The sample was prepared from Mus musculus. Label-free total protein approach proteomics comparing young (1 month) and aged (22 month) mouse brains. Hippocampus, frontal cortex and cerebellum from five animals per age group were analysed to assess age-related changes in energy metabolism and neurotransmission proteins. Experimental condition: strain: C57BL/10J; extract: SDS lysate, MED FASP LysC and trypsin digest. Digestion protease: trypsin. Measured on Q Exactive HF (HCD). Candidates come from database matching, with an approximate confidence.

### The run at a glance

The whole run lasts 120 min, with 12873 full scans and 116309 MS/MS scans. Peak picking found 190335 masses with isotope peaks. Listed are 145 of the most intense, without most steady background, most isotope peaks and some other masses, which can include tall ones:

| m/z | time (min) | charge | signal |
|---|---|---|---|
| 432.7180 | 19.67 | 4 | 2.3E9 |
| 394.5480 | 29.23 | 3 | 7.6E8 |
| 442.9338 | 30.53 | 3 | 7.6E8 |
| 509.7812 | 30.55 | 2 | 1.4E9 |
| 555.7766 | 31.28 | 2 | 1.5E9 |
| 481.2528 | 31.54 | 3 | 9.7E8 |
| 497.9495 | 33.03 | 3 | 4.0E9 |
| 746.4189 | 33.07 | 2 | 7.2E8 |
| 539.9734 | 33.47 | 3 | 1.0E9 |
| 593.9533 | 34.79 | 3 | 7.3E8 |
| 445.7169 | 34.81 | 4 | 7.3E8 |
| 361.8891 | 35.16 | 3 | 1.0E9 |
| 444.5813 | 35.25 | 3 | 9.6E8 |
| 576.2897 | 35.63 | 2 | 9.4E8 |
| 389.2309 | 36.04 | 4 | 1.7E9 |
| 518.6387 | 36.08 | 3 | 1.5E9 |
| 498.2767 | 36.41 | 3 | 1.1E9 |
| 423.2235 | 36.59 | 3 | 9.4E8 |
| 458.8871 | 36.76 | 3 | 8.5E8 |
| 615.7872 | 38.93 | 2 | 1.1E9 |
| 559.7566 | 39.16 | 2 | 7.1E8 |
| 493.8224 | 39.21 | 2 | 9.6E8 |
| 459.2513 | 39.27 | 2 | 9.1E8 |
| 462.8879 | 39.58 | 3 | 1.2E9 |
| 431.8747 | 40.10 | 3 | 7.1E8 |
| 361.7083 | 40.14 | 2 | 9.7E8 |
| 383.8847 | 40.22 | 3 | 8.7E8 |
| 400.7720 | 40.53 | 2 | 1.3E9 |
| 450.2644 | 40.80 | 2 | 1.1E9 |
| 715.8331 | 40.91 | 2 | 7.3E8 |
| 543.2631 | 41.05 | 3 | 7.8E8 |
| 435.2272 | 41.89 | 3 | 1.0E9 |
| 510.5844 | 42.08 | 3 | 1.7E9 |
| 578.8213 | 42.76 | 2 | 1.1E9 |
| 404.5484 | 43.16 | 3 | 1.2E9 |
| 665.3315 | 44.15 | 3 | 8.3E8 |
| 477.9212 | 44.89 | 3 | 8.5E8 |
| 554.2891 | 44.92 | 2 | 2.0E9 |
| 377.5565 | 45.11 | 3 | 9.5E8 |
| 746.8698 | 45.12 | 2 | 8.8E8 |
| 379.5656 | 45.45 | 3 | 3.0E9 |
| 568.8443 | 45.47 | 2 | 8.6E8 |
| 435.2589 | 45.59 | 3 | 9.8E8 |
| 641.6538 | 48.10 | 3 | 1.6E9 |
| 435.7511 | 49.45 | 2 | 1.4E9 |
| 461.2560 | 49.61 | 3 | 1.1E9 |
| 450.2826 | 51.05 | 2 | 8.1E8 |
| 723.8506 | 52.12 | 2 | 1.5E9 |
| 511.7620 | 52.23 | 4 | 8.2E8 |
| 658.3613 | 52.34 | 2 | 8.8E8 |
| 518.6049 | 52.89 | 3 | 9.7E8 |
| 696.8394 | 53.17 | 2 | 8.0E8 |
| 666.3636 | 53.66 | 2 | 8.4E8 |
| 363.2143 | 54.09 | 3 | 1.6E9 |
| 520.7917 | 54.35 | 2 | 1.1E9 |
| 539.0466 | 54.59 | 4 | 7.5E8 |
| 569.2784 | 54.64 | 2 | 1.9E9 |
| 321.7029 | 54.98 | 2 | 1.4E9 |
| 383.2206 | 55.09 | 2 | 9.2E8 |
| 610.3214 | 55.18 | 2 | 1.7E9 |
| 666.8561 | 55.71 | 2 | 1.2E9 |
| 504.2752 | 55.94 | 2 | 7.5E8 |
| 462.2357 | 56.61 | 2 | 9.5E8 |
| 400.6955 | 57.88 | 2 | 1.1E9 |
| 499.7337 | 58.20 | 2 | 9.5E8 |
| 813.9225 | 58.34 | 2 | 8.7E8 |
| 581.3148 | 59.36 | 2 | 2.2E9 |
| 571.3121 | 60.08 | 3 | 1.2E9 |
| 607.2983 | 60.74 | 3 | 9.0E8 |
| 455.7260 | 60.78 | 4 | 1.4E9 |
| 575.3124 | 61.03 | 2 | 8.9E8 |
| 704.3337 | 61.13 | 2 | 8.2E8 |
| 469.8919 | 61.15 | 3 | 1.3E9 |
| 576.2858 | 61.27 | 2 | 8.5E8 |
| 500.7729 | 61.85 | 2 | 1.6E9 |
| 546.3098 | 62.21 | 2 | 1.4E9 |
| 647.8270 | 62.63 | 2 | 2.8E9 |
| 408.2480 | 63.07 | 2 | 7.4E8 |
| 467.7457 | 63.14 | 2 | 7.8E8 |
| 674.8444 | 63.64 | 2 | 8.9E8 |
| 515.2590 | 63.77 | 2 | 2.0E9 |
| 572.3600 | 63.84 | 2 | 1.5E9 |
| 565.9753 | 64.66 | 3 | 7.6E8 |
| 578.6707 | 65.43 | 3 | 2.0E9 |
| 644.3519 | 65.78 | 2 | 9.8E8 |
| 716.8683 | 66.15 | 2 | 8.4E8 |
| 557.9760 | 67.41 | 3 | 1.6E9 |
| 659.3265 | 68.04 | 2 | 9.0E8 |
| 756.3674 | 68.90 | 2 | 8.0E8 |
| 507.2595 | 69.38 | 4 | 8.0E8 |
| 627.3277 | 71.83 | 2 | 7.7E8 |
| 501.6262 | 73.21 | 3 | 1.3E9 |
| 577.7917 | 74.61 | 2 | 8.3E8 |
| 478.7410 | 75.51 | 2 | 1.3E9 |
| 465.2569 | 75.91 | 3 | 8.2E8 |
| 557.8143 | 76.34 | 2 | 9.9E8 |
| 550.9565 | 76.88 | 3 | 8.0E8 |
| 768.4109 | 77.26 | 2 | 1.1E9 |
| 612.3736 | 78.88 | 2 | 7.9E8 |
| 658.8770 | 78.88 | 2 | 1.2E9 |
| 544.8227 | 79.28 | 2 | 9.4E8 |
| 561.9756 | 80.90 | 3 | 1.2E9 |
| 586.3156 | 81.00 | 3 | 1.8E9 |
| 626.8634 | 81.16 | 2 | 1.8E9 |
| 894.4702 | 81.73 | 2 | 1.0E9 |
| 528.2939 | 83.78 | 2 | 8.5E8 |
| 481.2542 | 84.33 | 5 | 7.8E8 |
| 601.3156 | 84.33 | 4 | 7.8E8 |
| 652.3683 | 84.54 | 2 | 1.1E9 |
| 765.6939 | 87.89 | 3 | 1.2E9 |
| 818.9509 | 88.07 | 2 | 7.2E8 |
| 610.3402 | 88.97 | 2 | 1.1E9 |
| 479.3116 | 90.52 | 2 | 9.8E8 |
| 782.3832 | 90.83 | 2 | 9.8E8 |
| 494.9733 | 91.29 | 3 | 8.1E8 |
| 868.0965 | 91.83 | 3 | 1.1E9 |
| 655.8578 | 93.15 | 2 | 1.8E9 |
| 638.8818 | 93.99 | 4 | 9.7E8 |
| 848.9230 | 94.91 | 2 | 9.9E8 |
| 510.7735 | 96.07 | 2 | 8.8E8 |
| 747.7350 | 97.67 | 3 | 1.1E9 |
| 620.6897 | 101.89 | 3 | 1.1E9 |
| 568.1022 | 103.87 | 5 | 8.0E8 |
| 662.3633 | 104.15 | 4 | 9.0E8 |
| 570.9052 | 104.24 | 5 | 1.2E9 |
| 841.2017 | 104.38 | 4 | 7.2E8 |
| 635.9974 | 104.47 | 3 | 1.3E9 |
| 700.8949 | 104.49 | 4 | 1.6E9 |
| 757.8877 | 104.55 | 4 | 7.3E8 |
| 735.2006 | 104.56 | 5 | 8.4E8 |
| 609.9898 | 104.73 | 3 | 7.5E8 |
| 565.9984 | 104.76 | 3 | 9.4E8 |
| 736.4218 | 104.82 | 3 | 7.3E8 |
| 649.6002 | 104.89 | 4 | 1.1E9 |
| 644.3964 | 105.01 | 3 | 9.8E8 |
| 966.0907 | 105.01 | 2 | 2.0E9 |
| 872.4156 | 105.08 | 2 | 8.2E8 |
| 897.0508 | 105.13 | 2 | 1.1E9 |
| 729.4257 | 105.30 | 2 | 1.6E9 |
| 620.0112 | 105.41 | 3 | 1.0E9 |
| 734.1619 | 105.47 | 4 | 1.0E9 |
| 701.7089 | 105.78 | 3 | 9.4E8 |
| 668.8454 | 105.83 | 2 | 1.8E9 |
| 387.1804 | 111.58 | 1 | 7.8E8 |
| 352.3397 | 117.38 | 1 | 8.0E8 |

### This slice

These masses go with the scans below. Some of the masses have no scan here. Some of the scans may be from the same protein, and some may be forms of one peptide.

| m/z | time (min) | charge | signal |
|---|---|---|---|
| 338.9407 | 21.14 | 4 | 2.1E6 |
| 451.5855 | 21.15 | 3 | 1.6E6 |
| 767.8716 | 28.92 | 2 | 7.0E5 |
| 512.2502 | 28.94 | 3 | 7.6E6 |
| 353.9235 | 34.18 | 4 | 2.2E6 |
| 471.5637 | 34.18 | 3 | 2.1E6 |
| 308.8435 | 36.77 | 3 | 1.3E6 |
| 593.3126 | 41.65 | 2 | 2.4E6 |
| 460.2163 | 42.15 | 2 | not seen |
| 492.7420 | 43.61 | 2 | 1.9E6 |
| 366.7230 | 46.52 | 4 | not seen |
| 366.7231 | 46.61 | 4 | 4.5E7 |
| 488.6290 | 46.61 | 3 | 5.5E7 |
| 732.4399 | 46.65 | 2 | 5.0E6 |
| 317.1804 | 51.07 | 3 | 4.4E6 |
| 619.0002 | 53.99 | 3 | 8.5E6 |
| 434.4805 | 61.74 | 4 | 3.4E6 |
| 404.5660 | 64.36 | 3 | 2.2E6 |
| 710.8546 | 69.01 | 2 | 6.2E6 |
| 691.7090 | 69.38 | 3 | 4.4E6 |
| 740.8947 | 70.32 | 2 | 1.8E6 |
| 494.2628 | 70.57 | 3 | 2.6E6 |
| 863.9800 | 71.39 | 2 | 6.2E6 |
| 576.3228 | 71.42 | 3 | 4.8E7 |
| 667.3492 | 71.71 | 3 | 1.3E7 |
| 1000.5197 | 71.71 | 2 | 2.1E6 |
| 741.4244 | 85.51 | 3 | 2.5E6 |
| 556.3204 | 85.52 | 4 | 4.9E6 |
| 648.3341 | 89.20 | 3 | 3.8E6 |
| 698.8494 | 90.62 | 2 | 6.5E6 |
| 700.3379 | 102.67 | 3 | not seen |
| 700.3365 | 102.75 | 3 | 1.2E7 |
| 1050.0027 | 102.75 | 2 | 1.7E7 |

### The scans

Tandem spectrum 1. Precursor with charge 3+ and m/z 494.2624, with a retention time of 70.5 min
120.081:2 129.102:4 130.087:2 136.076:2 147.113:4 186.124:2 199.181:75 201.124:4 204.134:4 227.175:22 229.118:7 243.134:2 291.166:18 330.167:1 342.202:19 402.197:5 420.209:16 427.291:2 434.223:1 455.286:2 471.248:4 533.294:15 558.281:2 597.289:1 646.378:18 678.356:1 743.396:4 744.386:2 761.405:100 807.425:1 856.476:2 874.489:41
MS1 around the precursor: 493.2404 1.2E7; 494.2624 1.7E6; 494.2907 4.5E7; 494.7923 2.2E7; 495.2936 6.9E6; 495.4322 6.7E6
Peak assignments: 129.102 (y1-18); 147.113 (y1); 201.124 (b2); 130.087 (y1-17); 136.076 (imm(Y)); 807.425 (y7); 434.223 (y4); 330.167 (y3-17)
Rank 1: VTVNYPPYISEAK
Confidence: 90%
Protein: Neurotrimin (Ntm, Q99PJ0)

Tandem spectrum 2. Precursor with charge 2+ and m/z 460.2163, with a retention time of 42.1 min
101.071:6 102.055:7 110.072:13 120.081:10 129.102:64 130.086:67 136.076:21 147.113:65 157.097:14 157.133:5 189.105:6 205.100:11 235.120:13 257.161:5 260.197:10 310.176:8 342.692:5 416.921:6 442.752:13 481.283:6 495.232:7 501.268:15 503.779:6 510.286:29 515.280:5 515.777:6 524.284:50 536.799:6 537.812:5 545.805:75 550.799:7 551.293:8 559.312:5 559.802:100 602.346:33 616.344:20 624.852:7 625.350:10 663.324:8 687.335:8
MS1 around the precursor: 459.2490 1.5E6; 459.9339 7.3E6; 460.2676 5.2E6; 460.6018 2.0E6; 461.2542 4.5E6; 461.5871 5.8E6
Peak assignments: 130.086 (y1-17); 147.113 (y1); 129.102 (y1-18); 136.076 (imm(Y)); 205.100 (a2); 310.176 (y2); 687.335 (y5); 495.232 (b4)
Rank 1: TMYVDYK
Confidence: 95%
Protein: Sodium/calcium exchanger 3 (Slc8a3, S4R2P9)

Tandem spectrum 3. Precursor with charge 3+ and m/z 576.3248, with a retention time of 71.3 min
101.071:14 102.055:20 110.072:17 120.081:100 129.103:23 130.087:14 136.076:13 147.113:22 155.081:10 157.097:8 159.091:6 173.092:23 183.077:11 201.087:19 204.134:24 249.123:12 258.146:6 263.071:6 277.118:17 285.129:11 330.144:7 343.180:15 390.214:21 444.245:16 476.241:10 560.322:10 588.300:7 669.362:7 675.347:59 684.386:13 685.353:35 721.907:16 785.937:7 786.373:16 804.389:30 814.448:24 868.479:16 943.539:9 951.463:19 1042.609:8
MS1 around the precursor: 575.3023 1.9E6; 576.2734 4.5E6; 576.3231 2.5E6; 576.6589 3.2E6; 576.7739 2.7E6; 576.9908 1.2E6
Peak assignments: 120.081 (imm(F)); 685.353 (y7); 814.448 (y15^2+); 129.103 (a2); 173.092 (int(AE-28)); 147.113 (y1); 102.055 (imm(E)); 201.087 (int(AE)); 721.907 (y13^2+); 444.245 (y4); 343.180 (y7^2+); 130.087 (y1-17); 101.071 (imm(Q)); 684.386 (b6-17); 183.077 (int(AE-18)); 155.081 (int(PG)); 1042.609 (b9); 157.097 (b2); 588.300 (y6); 785.937 (y14^2+); 258.146 (y2-18)
Rank 1: VGQFIRLVEPGSPAEK
Confidence: 90%
Protein: Na(+)/H(+) exchange regulatory cofactor NHE-RF1 (Nherf1, P70441)

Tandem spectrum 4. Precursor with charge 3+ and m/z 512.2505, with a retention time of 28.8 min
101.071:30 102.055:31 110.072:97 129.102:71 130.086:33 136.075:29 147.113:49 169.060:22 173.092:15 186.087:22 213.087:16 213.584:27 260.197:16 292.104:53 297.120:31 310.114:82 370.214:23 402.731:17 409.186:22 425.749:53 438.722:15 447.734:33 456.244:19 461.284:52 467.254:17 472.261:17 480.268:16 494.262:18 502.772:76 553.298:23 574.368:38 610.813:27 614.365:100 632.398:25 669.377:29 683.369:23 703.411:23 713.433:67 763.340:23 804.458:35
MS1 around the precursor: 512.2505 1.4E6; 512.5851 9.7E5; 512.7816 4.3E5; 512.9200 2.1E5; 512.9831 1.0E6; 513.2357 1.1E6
Peak assignments: 502.772 (y9^2+); 129.102 (y1-18); 461.284 (y4); 147.113 (y1); 574.368 (y5); 804.458 (y7); 130.086 (y1-17); 102.055 (a1); 297.120 (b3-18); 101.071 (imm(Q)); 610.813 (y11^2+); 703.411 (y6); 553.298 (y10^2+); 169.060 (b2-18); 494.262 (y9-17^2+); 467.254 (y8^2+); 402.731 (y7^2+)
Rank 1: EGQDTAETEIASRK
Confidence: 99%
Protein: MKIAA0044 protein (Ppp2r5c, Q6ZQK4)

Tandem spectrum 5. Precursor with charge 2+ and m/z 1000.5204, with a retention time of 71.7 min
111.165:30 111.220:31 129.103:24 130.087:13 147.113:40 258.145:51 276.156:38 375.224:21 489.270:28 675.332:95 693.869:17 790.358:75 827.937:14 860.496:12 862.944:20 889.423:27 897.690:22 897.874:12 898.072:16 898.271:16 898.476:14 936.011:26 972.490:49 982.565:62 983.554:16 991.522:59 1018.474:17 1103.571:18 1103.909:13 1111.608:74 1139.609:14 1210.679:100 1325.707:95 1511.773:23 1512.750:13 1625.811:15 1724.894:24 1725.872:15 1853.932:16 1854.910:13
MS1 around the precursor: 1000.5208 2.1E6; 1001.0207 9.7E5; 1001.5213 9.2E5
Peak assignments: 1210.679 (b12); 675.332 (y6); 1325.707 (b13); 790.358 (y7); 1111.608 (b11); 982.565 (b10); 991.522 (p-18^2+); 258.145 (b3); 147.113 (y1); 276.156 (y2); 489.270 (y4); 889.423 (y8); 129.103 (y1-18); 1724.894 (b17); 1511.773 (b15); 375.224 (y3); 862.944 (b17^2+); 1018.474 (y9); 693.869 (y12^2+); 1853.932 (b18); 1725.872 (y16-17); 1625.811 (b16); 130.087 (y1-17)
Rank 1: SGLLAGDRLVEVN[+0.9840]GENVEK
Confidence: 99%
Protein: Na(+)/H(+) exchange regulatory cofactor NHE-RF1 (Nherf1, P70441)

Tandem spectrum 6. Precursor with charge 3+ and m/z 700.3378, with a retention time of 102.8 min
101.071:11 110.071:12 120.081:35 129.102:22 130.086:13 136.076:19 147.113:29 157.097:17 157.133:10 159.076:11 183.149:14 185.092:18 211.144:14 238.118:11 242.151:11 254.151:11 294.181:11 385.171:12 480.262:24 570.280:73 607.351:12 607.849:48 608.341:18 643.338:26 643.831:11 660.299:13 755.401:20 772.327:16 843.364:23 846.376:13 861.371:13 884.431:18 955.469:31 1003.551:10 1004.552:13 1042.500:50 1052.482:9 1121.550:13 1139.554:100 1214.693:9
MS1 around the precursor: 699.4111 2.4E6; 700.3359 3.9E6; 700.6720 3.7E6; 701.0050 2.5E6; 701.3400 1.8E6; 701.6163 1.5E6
Peak assignments: 1139.554 (y9); 570.280 (y9^2+); 1042.500 (y8); 120.081 (imm(F)); 955.469 (y7); 147.113 (y1); 480.262 (y3); 843.364 (b9-18); 129.102 (y1-18); 884.431 (y6); 185.092 (int(PS)); 157.097 (int(PS-28)); 772.327 (b8-18); 861.371 (b9); 130.086 (y1-17); 1121.550 (y9-18); 660.299 (int(PSAEFQ)); 385.171 (int(PSAE)); 242.151 (int(LQ)); 101.071 (imm(Q)); 254.151 (b3-18); 294.181 (y2); 159.076 (b2)
Rank 1: GTLQCEASAVPSAEFQWFK
Confidence: 99%
Protein: Neurotrimin (Ntm, Q99PJ0)

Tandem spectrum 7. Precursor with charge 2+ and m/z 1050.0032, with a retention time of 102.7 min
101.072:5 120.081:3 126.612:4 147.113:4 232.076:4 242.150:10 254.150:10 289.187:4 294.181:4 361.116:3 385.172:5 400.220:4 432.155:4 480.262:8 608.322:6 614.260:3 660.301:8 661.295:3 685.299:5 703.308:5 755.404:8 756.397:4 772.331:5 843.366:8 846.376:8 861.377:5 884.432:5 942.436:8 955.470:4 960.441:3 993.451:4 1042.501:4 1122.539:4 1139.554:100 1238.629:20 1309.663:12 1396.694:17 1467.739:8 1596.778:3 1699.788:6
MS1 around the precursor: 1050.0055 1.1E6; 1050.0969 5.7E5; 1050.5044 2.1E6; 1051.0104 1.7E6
Same neutral mass as scan 6, in a different charge state and at about the same time. Recurring here: scan 6's b9, y1, y2, y3, y6, y7, y8 and y9.
Peak assignments: 1139.554 (y9); 1238.629 (y10); 1396.694 (y12); 1309.663 (y11); 254.150 (b3-18); 242.150 (int(LQ)); 1467.739 (y13); 942.436 (b10-18); 843.366 (b9-18); 660.301 (int(PSAEFQ)); 480.262 (y3); 608.322 (y4); 1699.788 (y15); 685.299 (b7-18); 884.432 (y6); 861.377 (b9); 101.072 (imm(Q)); 772.331 (b8-18); 385.172 (int(PSAE)); 703.308 (b7); 147.113 (y1); 294.181 (y2); 955.470 (y7); 1042.501 (y8); 232.076 (int(QC)); 432.155 (int(QCEA)); 1122.539 (y9-17); 400.220 (b4); 120.081 (imm(F)); 960.441 (b10); 361.116 (int(QCE)); 1596.778 (y14); 614.260 (b6-18)
Rank 1: GTLQCEASAVPSAEFQWFK
Confidence: 99%
Protein: Neurotrimin (Ntm, Q99PJ0)

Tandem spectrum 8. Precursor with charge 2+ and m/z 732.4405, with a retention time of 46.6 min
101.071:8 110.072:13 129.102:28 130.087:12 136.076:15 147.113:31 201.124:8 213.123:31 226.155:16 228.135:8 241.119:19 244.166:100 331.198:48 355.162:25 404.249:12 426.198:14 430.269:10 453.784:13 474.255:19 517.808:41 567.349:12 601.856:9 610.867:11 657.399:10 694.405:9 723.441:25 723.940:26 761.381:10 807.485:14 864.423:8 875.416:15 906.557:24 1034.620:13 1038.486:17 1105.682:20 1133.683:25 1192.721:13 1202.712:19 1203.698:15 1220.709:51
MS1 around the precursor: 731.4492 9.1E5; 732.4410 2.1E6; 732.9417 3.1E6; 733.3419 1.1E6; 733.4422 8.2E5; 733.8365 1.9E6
Peak assignments: 244.166 (y2); 1220.709 (b11); 331.198 (y3); 517.808 (b9^2+); 147.113 (y1); 129.102 (y1-18); 723.940 (p-17^2+); 723.441 (p-18^2+); 1133.683 (b10); 906.557 (b8); 1202.712 (b11-18); 226.155 (y2-18); 1203.698 (b11-17); 807.485 (b7); 110.072 (imm(H)); 1192.721 (a11); 1034.620 (b9); 453.784 (b8^2+); 567.349 (b10^2+); 130.087 (y1-17); 404.249 (b7^2+); 610.867 (b11^2+); 430.269 (y4); 657.399 (y6); 694.405 (b6); 601.856 (b11-18^2+); 101.071 (imm(Q)); 228.135 (int(VQ))
Rank 1: TSRVHLIVQVSPK
Confidence: 99%
Protein: Neurotrimin (Ntm, Q99PJ0)

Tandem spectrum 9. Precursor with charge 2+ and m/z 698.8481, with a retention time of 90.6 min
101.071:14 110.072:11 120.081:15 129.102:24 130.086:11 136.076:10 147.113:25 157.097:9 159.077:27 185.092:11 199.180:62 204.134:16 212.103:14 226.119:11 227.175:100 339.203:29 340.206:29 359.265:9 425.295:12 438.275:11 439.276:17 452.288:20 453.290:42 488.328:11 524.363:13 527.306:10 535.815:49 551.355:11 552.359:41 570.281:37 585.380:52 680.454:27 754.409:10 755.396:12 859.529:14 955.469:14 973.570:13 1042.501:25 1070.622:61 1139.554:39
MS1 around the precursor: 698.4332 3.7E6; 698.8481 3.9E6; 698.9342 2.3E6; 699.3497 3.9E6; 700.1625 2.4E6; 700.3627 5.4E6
Against scan 6, this peptide measures about 702.31 Da lighter. The peaks in common include scan 6's y1, y7, y8, y9 and y9^2+.
Peak assignments: 1139.554 (y9); 570.281 (y9^2+); 159.077 (b2); 1042.501 (y8); 147.113 (y1); 129.102 (y1-18); 120.081 (imm(F)); 955.469 (y7); 101.071 (imm(Q)); 755.396 (y5); 130.086 (y1-17)
Rank 1: SAVPSAEFQWFK
Confidence: 99%
Protein: Neurotrimin (Ntm, Q99PJ0)

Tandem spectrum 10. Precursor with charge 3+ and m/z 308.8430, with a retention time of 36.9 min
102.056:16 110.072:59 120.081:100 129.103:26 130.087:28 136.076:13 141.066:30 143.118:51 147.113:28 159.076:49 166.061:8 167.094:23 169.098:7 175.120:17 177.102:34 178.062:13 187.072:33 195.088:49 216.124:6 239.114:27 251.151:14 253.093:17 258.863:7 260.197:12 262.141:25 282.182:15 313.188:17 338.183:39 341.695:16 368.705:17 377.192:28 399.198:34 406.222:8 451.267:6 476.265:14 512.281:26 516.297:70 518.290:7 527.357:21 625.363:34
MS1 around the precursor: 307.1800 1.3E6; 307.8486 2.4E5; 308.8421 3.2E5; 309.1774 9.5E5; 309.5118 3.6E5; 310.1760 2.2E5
Peak assignments: 110.072 (imm(H)); 143.118 (a2); 399.198 (y3); 625.363 (y5); 130.087 (y1-17); 147.113 (y1); 129.103 (y1-18); 512.281 (y4); 262.141 (y2); 313.188 (y5^2+); 368.705 (y6-18^2+); 102.056 (imm(E)); 406.222 (y7^2+)
Rank 1: LGELLHDK
Confidence: 99%
Protein: N-alpha-acetyltransferase 35, NatC auxiliary subunit (Naa35, Q6PHQ8)

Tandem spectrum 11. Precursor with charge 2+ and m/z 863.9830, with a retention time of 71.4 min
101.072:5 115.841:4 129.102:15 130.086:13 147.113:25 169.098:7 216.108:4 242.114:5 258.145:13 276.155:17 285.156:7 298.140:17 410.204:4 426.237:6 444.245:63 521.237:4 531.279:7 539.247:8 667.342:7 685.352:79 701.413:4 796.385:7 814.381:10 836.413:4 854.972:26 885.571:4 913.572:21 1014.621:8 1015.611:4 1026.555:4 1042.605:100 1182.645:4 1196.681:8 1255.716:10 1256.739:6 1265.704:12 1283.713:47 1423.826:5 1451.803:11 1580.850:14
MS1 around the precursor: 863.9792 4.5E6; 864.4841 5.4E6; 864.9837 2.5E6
Same neutral mass as scan 3, in a different charge state and at about the same time. Recurring here: scan 3's b9, y1, y4 and y7.
Peak assignments: 1042.605 (b9); 685.352 (y7); 444.245 (y4); 1283.713 (b12); 854.972 (p-18^2+); 147.113 (y1); 913.572 (b8); 276.155 (y2); 298.140 (int(PAE)); 129.102 (a2); 1580.850 (b15); 258.145 (y2-18); 130.086 (y1-17); 1265.704 (b12-18); 1451.803 (b14); 1255.716 (a12); 539.247 (int(PGSPAE)); 1196.681 (b11); 169.098 (int(PA)); 667.342 (y7-18); 796.385 (y8-18); 285.156 (b3); 531.279 (y5); 426.237 (y4-18); 101.072 (imm(Q)); 242.114 (int(PGS)); 1182.645 (y11); 885.571 (a8); 1026.555 (y10); 701.413 (b6); 410.204 (int(PGSPA))
Rank 1: VGQFIRLVEPGSPAEK
Confidence: 99%
Protein: Na(+)/H(+) exchange regulatory cofactor NHE-RF1 (Nherf1, P70441)

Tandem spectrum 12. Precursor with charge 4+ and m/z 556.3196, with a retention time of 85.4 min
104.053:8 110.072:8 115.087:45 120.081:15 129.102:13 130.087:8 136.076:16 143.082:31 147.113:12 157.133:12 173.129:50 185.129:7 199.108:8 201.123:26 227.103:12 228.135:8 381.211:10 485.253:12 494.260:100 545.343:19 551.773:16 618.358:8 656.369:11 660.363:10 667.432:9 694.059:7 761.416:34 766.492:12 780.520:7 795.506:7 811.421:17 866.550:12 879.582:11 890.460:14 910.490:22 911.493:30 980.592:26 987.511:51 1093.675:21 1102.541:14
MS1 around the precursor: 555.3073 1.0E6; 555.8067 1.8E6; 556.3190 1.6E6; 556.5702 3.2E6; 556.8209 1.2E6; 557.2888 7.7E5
Peak assignments: 494.260 (y8^2+); 987.511 (y8); 115.087 (a2); 761.416 (y6); 143.082 (b2); 545.343 (y4); 551.773 (y9^2+); 1102.541 (y9); 890.460 (y7); 129.102 (y1-18); 157.133 (int(AL-28)); 147.113 (y1); 485.253 (y8-18^2+); 227.103 (int(PE)); 656.369 (y17^3+); 660.363 (y5); 381.211 (y6^2+); 618.358 (y16^3+); 228.135 (int(LN)); 199.108 (int(PE-28)); 130.087 (y1-17); 694.059 (y18^3+); 185.129 (int(AL))
Rank 1: AALNAVRLLVVDPETDERLK
Confidence: 99%
Protein: Na(+)/H(+) exchange regulatory cofactor NHE-RF1 (Nherf1, P70441)

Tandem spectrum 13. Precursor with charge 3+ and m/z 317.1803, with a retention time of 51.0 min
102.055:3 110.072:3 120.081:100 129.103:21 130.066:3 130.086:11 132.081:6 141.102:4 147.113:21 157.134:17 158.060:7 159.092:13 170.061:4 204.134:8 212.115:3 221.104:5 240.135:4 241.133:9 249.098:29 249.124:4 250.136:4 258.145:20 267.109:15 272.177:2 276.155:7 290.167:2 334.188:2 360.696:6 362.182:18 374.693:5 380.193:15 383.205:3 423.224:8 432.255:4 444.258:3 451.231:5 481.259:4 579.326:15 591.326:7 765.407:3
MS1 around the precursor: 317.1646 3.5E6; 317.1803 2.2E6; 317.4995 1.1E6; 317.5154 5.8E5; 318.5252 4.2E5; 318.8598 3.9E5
Peak assignments: 120.081 (imm(F)); 129.103 (y1-18); 147.113 (y1); 157.134 (a2); 579.326 (y4); 159.092 (imm(W)); 130.086 (y1-17); 374.693 (y5-17^2+); 432.255 (y3); 383.205 (y5^2+); 765.407 (y5); 102.055 (imm(E)); 290.167 (y4^2+)
Rank 1: ALWFERK
Confidence: 90%
Could also be: ALWFREK (5%)
The peaks leave doubt about the order of one residue pair.
Protein: Oxysterol-binding protein 1 (Osbp, Q3B7Z2)

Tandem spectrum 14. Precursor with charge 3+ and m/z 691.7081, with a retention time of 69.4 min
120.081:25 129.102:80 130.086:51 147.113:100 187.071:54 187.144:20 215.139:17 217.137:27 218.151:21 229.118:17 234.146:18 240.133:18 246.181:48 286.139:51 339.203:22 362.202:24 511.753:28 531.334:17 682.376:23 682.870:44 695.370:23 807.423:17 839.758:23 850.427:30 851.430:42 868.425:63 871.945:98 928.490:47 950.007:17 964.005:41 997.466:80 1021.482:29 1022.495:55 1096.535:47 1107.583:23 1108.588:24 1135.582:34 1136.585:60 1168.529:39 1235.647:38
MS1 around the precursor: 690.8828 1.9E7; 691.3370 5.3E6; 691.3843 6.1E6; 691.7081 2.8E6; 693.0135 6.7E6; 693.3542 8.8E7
Peak assignments: 147.113 (y1); 871.945 (b15^2+); 129.102 (y1-18); 130.086 (y1-17); 928.490 (b16^2+); 964.005 (b17^2+); 218.151 (y2); 807.423 (b14^2+)
Rank 1: ASSEVERQRWVTALELAK
Confidence: 60%
Protein: Oxysterol-binding protein 1 (Osbp, Q3B7Z2), if the peptide is right

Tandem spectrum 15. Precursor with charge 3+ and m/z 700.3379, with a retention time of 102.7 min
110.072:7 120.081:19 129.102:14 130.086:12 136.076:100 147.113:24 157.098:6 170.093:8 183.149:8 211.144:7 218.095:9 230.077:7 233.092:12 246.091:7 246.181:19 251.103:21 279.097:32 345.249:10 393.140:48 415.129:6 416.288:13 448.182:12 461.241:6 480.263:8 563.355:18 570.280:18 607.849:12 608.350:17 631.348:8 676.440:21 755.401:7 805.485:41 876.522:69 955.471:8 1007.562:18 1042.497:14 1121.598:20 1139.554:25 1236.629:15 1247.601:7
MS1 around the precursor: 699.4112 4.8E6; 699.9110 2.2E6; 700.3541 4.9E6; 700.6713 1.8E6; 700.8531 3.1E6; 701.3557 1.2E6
The same neutral mass as scan 7, at another charge and at about the same time. Recurring here: that scan's y1, y3, y7, y8 and y9.
Peak assignments: 1139.554 (y9); 147.113 (y1); 120.081 (imm(F)); 570.280 (y9^2+); 1042.497 (y8); 129.102 (y1-18); 130.086 (y1-17); 480.263 (y3); 955.471 (y7); 755.401 (y5)
Rank 1: GTLQCEASAVPSAEFQWFK
Confidence: 90%
Protein: Neurotrimin (Ntm, Q99PJ0)
Further peaks fit a co-eluting peptide: YDNMAELFAVVK (2+), giving 246.181 (y2); 279.097 (b2); 345.249 (y3); 393.140 (b3); 416.288 (y4); 563.355 (y5); 676.440 (y6); 805.485 (y7); 876.522 (y8); 1007.562 (y9); 1121.598 (y10); 1236.629 (y11)

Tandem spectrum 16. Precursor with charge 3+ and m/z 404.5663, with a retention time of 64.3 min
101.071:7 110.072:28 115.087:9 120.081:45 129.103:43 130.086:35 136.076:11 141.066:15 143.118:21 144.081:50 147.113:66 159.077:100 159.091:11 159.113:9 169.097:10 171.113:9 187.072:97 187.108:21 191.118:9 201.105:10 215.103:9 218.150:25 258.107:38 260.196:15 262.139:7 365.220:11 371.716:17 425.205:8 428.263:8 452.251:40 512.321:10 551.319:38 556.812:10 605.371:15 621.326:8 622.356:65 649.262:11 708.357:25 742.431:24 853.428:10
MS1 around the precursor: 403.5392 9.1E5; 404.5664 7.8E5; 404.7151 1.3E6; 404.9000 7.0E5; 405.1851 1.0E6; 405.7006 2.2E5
Peak assignments: 147.113 (y1); 129.103 (y1-18); 452.251 (b5-18); 258.107 (int(DAA)); 130.086 (y1-17); 110.072 (imm(H)); 708.357 (b7); 742.431 (y6); 187.108 (a2); 371.716 (y6^2+); 605.371 (y5); 260.196 (y2); 556.812 (y10^2+); 215.103 (b2); 428.263 (y7^2+)
Rank 1: VDAALHTMLLK
Confidence: 99%
Protein: N-alpha-acetyltransferase 35, NatC auxiliary subunit (Naa35, Q6PHQ8)

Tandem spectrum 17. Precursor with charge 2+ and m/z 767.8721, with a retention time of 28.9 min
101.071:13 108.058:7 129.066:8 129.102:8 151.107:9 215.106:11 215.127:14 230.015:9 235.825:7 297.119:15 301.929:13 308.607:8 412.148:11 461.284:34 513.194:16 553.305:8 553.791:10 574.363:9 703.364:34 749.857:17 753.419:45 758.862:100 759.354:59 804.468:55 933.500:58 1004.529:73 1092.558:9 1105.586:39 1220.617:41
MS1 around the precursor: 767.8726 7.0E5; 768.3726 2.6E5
Same neutral mass as scan 4, at another charge and at about the same time. The peaks in common include scan 4's y4, y5, y7 and y10^2+.
Peak assignments: 758.862 (p-18^2+); 1004.529 (y9); 759.354 (p-17^2+); 933.500 (y8); 804.468 (y7); 1220.617 (y11); 1105.586 (y10); 461.284 (y4); 513.194 (b5-18); 297.119 (b3-18); 101.071 (imm(Q)); 412.148 (b4-18); 574.363 (y5); 553.305 (y10^2+); 129.102 (y1-18)
Rank 1: EGQDTAETEIASRK
Confidence: 99%
Protein: MKIAA0044 protein (Ppp2r5c, Q6ZQK4)

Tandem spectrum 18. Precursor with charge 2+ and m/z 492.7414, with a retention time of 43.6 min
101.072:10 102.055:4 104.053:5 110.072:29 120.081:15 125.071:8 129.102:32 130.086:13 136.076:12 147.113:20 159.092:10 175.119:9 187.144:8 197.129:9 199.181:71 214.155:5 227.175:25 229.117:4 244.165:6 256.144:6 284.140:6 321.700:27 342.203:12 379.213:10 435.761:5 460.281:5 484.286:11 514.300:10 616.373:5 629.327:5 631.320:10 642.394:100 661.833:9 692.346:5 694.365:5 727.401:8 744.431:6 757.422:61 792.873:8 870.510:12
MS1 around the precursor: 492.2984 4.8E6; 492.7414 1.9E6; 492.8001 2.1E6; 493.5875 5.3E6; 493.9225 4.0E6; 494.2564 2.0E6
Peak assignments: no ion series assigned
Rank 1: unknown

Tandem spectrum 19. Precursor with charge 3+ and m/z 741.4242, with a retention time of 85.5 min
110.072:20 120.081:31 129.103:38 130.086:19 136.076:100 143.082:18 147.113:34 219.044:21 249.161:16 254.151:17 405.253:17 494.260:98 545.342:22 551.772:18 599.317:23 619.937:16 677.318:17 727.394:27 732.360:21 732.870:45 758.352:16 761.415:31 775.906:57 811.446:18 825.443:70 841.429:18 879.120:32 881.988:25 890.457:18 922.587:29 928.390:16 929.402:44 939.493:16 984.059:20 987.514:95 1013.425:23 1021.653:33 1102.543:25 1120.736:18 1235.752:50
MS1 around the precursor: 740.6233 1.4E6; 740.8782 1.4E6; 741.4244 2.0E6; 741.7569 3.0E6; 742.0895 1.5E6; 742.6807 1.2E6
Same neutral mass as scan 12, at another charge and at about the same time. The peaks in common include scan 12's y1, y4, y6, y7, y8, y8^2+, y9 and y9^2+.
Peak assignments: 494.260 (y8^2+); 987.514 (y8); 1235.752 (b12); 129.103 (y1-18); 147.113 (y1); 1021.653 (b10); 761.415 (y6); 922.587 (b9); 1102.543 (y9); 545.342 (y4); 984.059 (y17^2+); 130.086 (y1-17); 143.082 (b2); 1120.736 (b11); 551.772 (y9^2+); 890.457 (y7); 405.253 (b8^2+)
Rank 1: AALNAVRLLVVDPETDERLK
Confidence: 99%
Protein: Na(+)/H(+) exchange regulatory cofactor NHE-RF1 (Nherf1, P70441)

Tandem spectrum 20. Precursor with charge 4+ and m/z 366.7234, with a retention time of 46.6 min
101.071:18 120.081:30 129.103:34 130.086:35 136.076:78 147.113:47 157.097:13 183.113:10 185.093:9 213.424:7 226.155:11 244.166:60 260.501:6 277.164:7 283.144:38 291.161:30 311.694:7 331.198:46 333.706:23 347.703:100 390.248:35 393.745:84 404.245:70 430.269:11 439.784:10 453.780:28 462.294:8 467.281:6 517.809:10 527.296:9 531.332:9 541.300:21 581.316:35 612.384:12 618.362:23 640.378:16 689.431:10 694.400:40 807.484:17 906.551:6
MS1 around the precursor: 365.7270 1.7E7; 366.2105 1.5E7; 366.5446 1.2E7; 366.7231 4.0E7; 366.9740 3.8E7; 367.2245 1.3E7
The same neutral mass as scan 8, in a different charge state and at about the same time. Shared peaks include that scan's b7^2+, b8, b8^2+, b9^2+, y1, y2, y3 and y4.
Peak assignments: 347.703 (b6^2+); 404.245 (b7^2+); 244.166 (y2); 147.113 (y1); 331.198 (y3); 694.400 (b6); 130.086 (y1-17); 581.316 (b5); 129.103 (y1-18); 291.161 (b5^2+); 453.780 (b8^2+); 541.300 (y5-17); 101.071 (imm(Q)); 807.484 (b7); 157.097 (y3-18^2+); 226.155 (y2-18); 430.269 (y4); 517.809 (b9^2+); 185.093 (int(SP)); 906.551 (b8)
Rank 1: TSRVHLIVQVSPK
Confidence: 99%
Protein: Neurotrimin (Ntm, Q99PJ0)

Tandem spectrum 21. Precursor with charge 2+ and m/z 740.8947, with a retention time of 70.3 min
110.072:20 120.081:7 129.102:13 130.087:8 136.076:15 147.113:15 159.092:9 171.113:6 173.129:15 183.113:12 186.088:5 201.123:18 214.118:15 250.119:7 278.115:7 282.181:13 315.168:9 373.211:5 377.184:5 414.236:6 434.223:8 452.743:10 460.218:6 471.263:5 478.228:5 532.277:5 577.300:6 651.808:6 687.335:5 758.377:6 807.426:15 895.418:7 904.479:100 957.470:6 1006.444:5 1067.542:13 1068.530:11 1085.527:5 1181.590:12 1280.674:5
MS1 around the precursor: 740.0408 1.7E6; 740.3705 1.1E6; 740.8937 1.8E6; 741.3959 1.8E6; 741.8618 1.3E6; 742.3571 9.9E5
The same neutral mass as scan 1, at another charge and at about the same time. Recurring here: that scan's b2, y1, y4 and y7.
Peak assignments: 904.479 (y8); 201.123 (b2); 147.113 (y1); 136.076 (imm(Y)); 807.426 (y7); 214.118 (int(VN)); 173.129 (a2); 129.102 (y1-18); 1067.542 (y9); 282.181 (b3-18); 183.113 (b2-18); 1181.590 (y10); 452.743 (y8^2+); 315.168 (int(TVN)); 130.087 (y1-17); 434.223 (y4); 250.119 (int(NY-28)); 278.115 (int(NY)); 414.236 (b4); 577.300 (b5); 687.335 (int(PPYISE)); 377.184 (int(VNY)); 471.263 (int(PPYI)); 478.228 (int(TVNY))
Rank 1: VTVNYPPYISEAK
Confidence: 90%
Protein: Neurotrimin (Ntm, Q99PJ0)

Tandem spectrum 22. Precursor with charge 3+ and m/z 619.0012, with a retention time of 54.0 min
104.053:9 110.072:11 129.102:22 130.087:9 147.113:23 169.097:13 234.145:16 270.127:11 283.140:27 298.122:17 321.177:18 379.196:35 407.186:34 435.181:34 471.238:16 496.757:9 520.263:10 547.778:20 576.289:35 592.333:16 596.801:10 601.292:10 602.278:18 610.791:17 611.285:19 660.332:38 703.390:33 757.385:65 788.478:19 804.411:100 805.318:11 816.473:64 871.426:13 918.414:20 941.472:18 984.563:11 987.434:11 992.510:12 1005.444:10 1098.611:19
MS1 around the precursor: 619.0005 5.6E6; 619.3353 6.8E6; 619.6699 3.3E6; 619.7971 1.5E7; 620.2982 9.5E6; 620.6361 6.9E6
Peak assignments: 757.385 (y9); 816.473 (b8); 660.332 (y8); 379.196 (y9^2+); 703.390 (b7); 283.140 (int(PAN)); 147.113 (y1); 129.102 (y1-18); 1098.611 (b11); 788.478 (a8); 871.426 (y10); 984.563 (b10); 520.263 (y12^2+); 130.087 (y1-17)
Rank 1: AFRGATVLPANPPGSAGSGK
Confidence: 90%
Protein: Oxysterol-binding protein 1 (Osbp, Q3B7Z2)

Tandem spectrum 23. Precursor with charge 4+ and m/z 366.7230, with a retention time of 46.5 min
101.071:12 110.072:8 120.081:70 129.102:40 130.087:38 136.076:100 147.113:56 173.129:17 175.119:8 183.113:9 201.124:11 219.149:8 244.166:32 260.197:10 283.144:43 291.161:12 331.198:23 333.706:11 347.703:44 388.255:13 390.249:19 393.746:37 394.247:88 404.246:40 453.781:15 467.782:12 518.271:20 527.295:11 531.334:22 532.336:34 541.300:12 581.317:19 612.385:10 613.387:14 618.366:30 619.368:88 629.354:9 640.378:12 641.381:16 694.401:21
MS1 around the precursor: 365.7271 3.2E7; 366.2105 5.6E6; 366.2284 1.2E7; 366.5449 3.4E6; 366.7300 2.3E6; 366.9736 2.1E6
Same precursor as scan 20 and at about the same time. Recurring here: scan 20's b5^2+, b6, b6^2+, b7^2+, b8^2+, y1, y2 and y3.
Peak assignments: 147.113 (y1); 347.703 (b6^2+); 129.102 (y1-18); 404.246 (b7^2+); 130.087 (y1-17); 244.166 (y2); 331.198 (y3); 694.401 (b6); 581.317 (b5); 453.781 (b8^2+); 541.300 (y5-17); 291.161 (b5^2+); 101.071 (imm(Q)); 110.072 (imm(H))
Rank 1: TSRVHLIVQVSPK
Confidence: 99%
Protein: Neurotrimin (Ntm, Q99PJ0)

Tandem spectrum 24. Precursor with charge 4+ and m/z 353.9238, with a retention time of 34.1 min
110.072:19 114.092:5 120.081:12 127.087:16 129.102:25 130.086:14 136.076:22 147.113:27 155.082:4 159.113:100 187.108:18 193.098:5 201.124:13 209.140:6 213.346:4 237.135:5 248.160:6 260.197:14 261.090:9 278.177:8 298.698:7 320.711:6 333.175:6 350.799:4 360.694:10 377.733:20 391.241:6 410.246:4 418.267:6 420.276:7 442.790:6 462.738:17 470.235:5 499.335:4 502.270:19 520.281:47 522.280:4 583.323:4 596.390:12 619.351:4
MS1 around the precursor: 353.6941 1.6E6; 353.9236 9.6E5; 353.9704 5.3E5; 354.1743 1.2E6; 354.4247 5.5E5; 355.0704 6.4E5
Peak assignments: 147.113 (y1); 129.102 (y1-18); 136.076 (imm(Y)); 110.072 (imm(H)); 462.738 (y8^2+); 127.087 (a2); 130.086 (y1-17); 120.081 (imm(F)); 360.694 (y6^2+); 333.175 (y3); 470.235 (y4); 583.323 (y5); 155.082 (b2)
Rank 1: GPNGYGFHLHGEK
Confidence: 99%
Protein: Na(+)/H(+) exchange regulatory cofactor NHE-RF1 (Nherf1, P70441)

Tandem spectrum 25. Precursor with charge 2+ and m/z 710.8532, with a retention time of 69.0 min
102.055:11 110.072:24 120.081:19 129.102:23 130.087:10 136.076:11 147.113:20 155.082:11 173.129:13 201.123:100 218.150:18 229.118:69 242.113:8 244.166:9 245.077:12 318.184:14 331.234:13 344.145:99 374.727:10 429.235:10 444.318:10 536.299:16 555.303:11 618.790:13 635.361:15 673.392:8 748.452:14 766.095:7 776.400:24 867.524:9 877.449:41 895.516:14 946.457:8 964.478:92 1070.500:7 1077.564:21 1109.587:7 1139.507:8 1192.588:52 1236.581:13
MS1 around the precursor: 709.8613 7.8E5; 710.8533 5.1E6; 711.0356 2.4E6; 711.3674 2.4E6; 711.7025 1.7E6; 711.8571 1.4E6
Peak assignments: 201.123 (a2); 344.145 (b3); 964.478 (y9); 229.118 (b2); 1192.588 (y11); 877.449 (y8); 776.400 (y7); 129.102 (y1-18); 1077.564 (y10); 147.113 (y1); 218.150 (y2); 331.234 (y3); 245.077 (int(ED)); 102.055 (imm(E)); 444.318 (y4); 130.087 (y1-17); 673.392 (y6); 946.457 (y9-18)
Rank 1: VEDLSTCNDLIAK
Confidence: 99%
Protein: Oxysterol-binding protein 1 (Osbp, Q3B7Z2)

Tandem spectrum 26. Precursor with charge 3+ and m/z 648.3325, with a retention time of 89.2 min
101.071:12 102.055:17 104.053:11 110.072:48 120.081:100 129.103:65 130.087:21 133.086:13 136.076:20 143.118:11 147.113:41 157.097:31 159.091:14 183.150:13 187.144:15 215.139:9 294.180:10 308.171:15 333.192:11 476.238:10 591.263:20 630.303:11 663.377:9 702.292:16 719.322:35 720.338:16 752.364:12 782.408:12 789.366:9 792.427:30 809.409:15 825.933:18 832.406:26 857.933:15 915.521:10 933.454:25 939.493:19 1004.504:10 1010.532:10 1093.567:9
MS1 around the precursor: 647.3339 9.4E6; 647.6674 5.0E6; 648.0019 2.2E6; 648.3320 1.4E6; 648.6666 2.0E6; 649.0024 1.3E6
Peak assignments: 120.081 (imm(F)); 129.103 (y1-18); 110.072 (imm(H)); 147.113 (y1); 719.322 (y6); 792.427 (b7); 832.406 (y7); 933.454 (y8); 130.087 (y1-17); 591.263 (y5); 939.493 (b8); 102.055 (imm(E)); 702.292 (y6-17); 809.409 (y14-18^2+); 308.171 (b3); 187.144 (int(TL-28)); 101.071 (imm(Q)); 143.118 (a2); 1010.532 (b9); 476.238 (y4); 1093.567 (b10-18); 663.377 (b6); 215.139 (int(TL))
Rank 1: LGHILEEFATLQDEAEK
Confidence: 99%
Protein: N-alpha-acetyltransferase 35, NatC auxiliary subunit (Naa35, Q6PHQ8)

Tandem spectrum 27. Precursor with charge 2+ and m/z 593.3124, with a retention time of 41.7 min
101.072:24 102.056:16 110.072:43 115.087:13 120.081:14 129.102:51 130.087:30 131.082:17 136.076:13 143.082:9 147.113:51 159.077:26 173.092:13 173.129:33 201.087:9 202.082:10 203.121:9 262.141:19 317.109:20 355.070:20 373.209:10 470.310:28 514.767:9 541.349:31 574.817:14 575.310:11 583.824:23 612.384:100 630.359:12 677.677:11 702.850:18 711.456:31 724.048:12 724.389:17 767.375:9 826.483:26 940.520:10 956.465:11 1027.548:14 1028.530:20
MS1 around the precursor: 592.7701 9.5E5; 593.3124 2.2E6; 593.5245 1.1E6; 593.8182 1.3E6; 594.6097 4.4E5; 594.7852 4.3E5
Peak assignments: 612.384 (y6); 711.456 (y7); 541.349 (y5); 470.310 (y4); 159.077 (b2); 826.483 (y8); 317.109 (int(SND)); 131.082 (a2); 1027.548 (y10); 940.520 (y9)
Rank 1: SASNDVAAPVVR
Confidence: 90%
Protein: Neurotrimin (Ntm, Q99PJ0)

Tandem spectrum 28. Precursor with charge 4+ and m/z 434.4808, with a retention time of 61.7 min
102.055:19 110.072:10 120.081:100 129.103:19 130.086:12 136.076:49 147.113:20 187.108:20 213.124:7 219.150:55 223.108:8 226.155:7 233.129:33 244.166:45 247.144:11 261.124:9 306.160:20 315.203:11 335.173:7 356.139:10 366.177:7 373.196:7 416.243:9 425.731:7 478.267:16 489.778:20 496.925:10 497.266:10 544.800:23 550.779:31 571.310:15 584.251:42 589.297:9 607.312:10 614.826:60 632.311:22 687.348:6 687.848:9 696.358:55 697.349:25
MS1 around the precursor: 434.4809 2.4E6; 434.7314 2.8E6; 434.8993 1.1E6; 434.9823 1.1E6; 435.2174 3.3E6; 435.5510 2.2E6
Peak assignments: 120.081 (imm(F)); 614.826 (y10^2+); 696.358 (y11^2+); 219.150 (a2); 136.076 (imm(Y)); 233.129 (int(PY-28)); 489.778 (y8^2+); 147.113 (y1); 129.103 (y1-18); 571.310 (y9^2+); 130.086 (y1-17); 247.144 (b2); 496.925 (y12^3+); 261.124 (int(PY)); 416.243 (y7^2+); 687.848 (y11-17^2+); 687.348 (y11-18^2+)
Rank 1: FVPYSYFSRDVARK
Confidence: 99%
Protein: Oxysterol-binding protein 1 (Osbp, Q3B7Z2)
Further peaks fit a co-eluting peptide: SMHLDIEYAPK (3+), giving 244.166 (y2); 315.203 (y3); 356.139 (b3); 478.267 (y4); 584.251 (b5); 607.312 (y5)

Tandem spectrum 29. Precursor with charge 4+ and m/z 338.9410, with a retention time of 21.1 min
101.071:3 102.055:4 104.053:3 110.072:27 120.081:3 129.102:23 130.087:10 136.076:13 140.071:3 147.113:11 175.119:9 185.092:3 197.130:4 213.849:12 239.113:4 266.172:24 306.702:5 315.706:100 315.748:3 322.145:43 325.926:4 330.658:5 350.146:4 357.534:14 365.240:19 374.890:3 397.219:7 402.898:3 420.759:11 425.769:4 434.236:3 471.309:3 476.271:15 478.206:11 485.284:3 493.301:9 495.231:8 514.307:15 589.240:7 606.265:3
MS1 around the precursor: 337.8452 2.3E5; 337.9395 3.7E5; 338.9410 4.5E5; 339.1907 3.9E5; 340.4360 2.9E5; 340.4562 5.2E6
Peak assignments: 315.706 (y5^2+); 110.072 (imm(H)); 266.172 (y4^2+); 365.240 (y6^2+); 514.307 (y4-17); 420.759 (y7-17^2+); 478.206 (b4-18); 493.301 (y8^2+); 175.119 (y1); 495.231 (int(THQQ)); 306.702 (y5-18^2+); 239.113 (int(TH)); 350.146 (b3-18); 102.055 (a1); 606.265 (b5-18); 101.071 (imm(Q)); 374.890 (y9^3+)
Rank 1: ETHQQVVSRIR
Confidence: 99%
Protein: Na(+)/H(+) exchange regulatory cofactor NHE-RF1 (Nherf1, P70441)

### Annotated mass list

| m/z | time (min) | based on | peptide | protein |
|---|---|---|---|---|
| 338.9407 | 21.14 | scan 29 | ETHQQVVSRIR | Nherf1 |
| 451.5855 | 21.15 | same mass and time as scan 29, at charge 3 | ETHQQVVSRIR | Nherf1 |
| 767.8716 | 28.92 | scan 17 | EGQDTAETEIASRK | Ppp2r5c |
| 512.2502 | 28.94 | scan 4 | EGQDTAETEIASRK | Ppp2r5c |
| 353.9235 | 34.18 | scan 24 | GPNGYGFHLHGEK | Nherf1 |
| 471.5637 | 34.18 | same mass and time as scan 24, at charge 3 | GPNGYGFHLHGEK | Nherf1 |
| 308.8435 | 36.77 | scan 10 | LGELLHDK | Naa35 |
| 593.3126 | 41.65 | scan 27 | SASNDVAAPVVR | Ntm |
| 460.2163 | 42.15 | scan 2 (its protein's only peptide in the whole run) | TMYVDYK | Slc8a3 (rests on one peptide) |
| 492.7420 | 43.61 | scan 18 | unknown | - |
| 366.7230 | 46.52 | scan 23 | TSRVHLIVQVSPK | Ntm |
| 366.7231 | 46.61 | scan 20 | TSRVHLIVQVSPK | Ntm |
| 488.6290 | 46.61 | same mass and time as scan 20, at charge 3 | TSRVHLIVQVSPK | Ntm |
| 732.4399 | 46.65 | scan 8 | TSRVHLIVQVSPK | Ntm |
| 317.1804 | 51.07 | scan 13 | ALWFERK | Osbp |
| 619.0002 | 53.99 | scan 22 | AFRGATVLPANPPGSAGSGK | Osbp |
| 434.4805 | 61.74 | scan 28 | FVPYSYFSRDVARK | Osbp |
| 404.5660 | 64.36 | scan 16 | VDAALHTMLLK | Naa35 |
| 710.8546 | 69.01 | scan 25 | VEDLSTCNDLIAK | Osbp |
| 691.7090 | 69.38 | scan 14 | ASSEVERQRWVTALELAK (uncertain) | Osbp, if the peptide is right |
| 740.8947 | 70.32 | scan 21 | VTVNYPPYISEAK | Ntm |
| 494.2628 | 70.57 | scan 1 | VTVNYPPYISEAK | Ntm |
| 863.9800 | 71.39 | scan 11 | VGQFIRLVEPGSPAEK | Nherf1 |
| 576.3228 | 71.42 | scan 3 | VGQFIRLVEPGSPAEK | Nherf1 |
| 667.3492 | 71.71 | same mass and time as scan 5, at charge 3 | SGLLAGDRLVEVN[+0.9840]GENVEK | Nherf1 |
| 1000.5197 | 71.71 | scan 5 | SGLLAGDRLVEVN[+0.9840]GENVEK | Nherf1 |
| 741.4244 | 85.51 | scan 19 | AALNAVRLLVVDPETDERLK | Nherf1 |
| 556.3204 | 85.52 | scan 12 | AALNAVRLLVVDPETDERLK | Nherf1 |
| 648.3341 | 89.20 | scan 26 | LGHILEEFATLQDEAEK | Naa35 |
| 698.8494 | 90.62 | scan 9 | SAVPSAEFQWFK | Ntm |
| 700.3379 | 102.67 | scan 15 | GTLQCEASAVPSAEFQWFK | Ntm |
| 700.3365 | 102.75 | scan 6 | GTLQCEASAVPSAEFQWFK | Ntm |
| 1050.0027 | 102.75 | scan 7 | GTLQCEASAVPSAEFQWFK | Ntm |

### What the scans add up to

- Scans 1, 6, 7, 8, 9, 15, 20, 21, 23 and 27: 5 peptides of Neurotrimin (Ntm, Q99PJ0). These scans cover residues 125-137, 202-213, 217-229 and 239-257 of its 344 residues.
- Scans 3, 5, 11, 12, 19, 24 and 29: 5 peptides of Na(+)/H(+) exchange regulatory cofactor NHE-RF1 (Nherf1, P70441). These scans cover residues 20-32 and 35-100 of its 355 residues.
- Scans 10, 16 and 26: 3 peptides of N-alpha-acetyltransferase 35, NatC auxiliary subunit (Naa35, Q6PHQ8). These scans cover residues 45-52 and 450-477 of its 725 residues.
- Scans 13, 22, 25 and 28: 4 peptides of Oxysterol-binding protein 1 (Osbp, Q3B7Z2). These scans cover residues 216-228, 319-338, 611-624 and 767-773 of its 805 residues. Scan 14 may belong here too.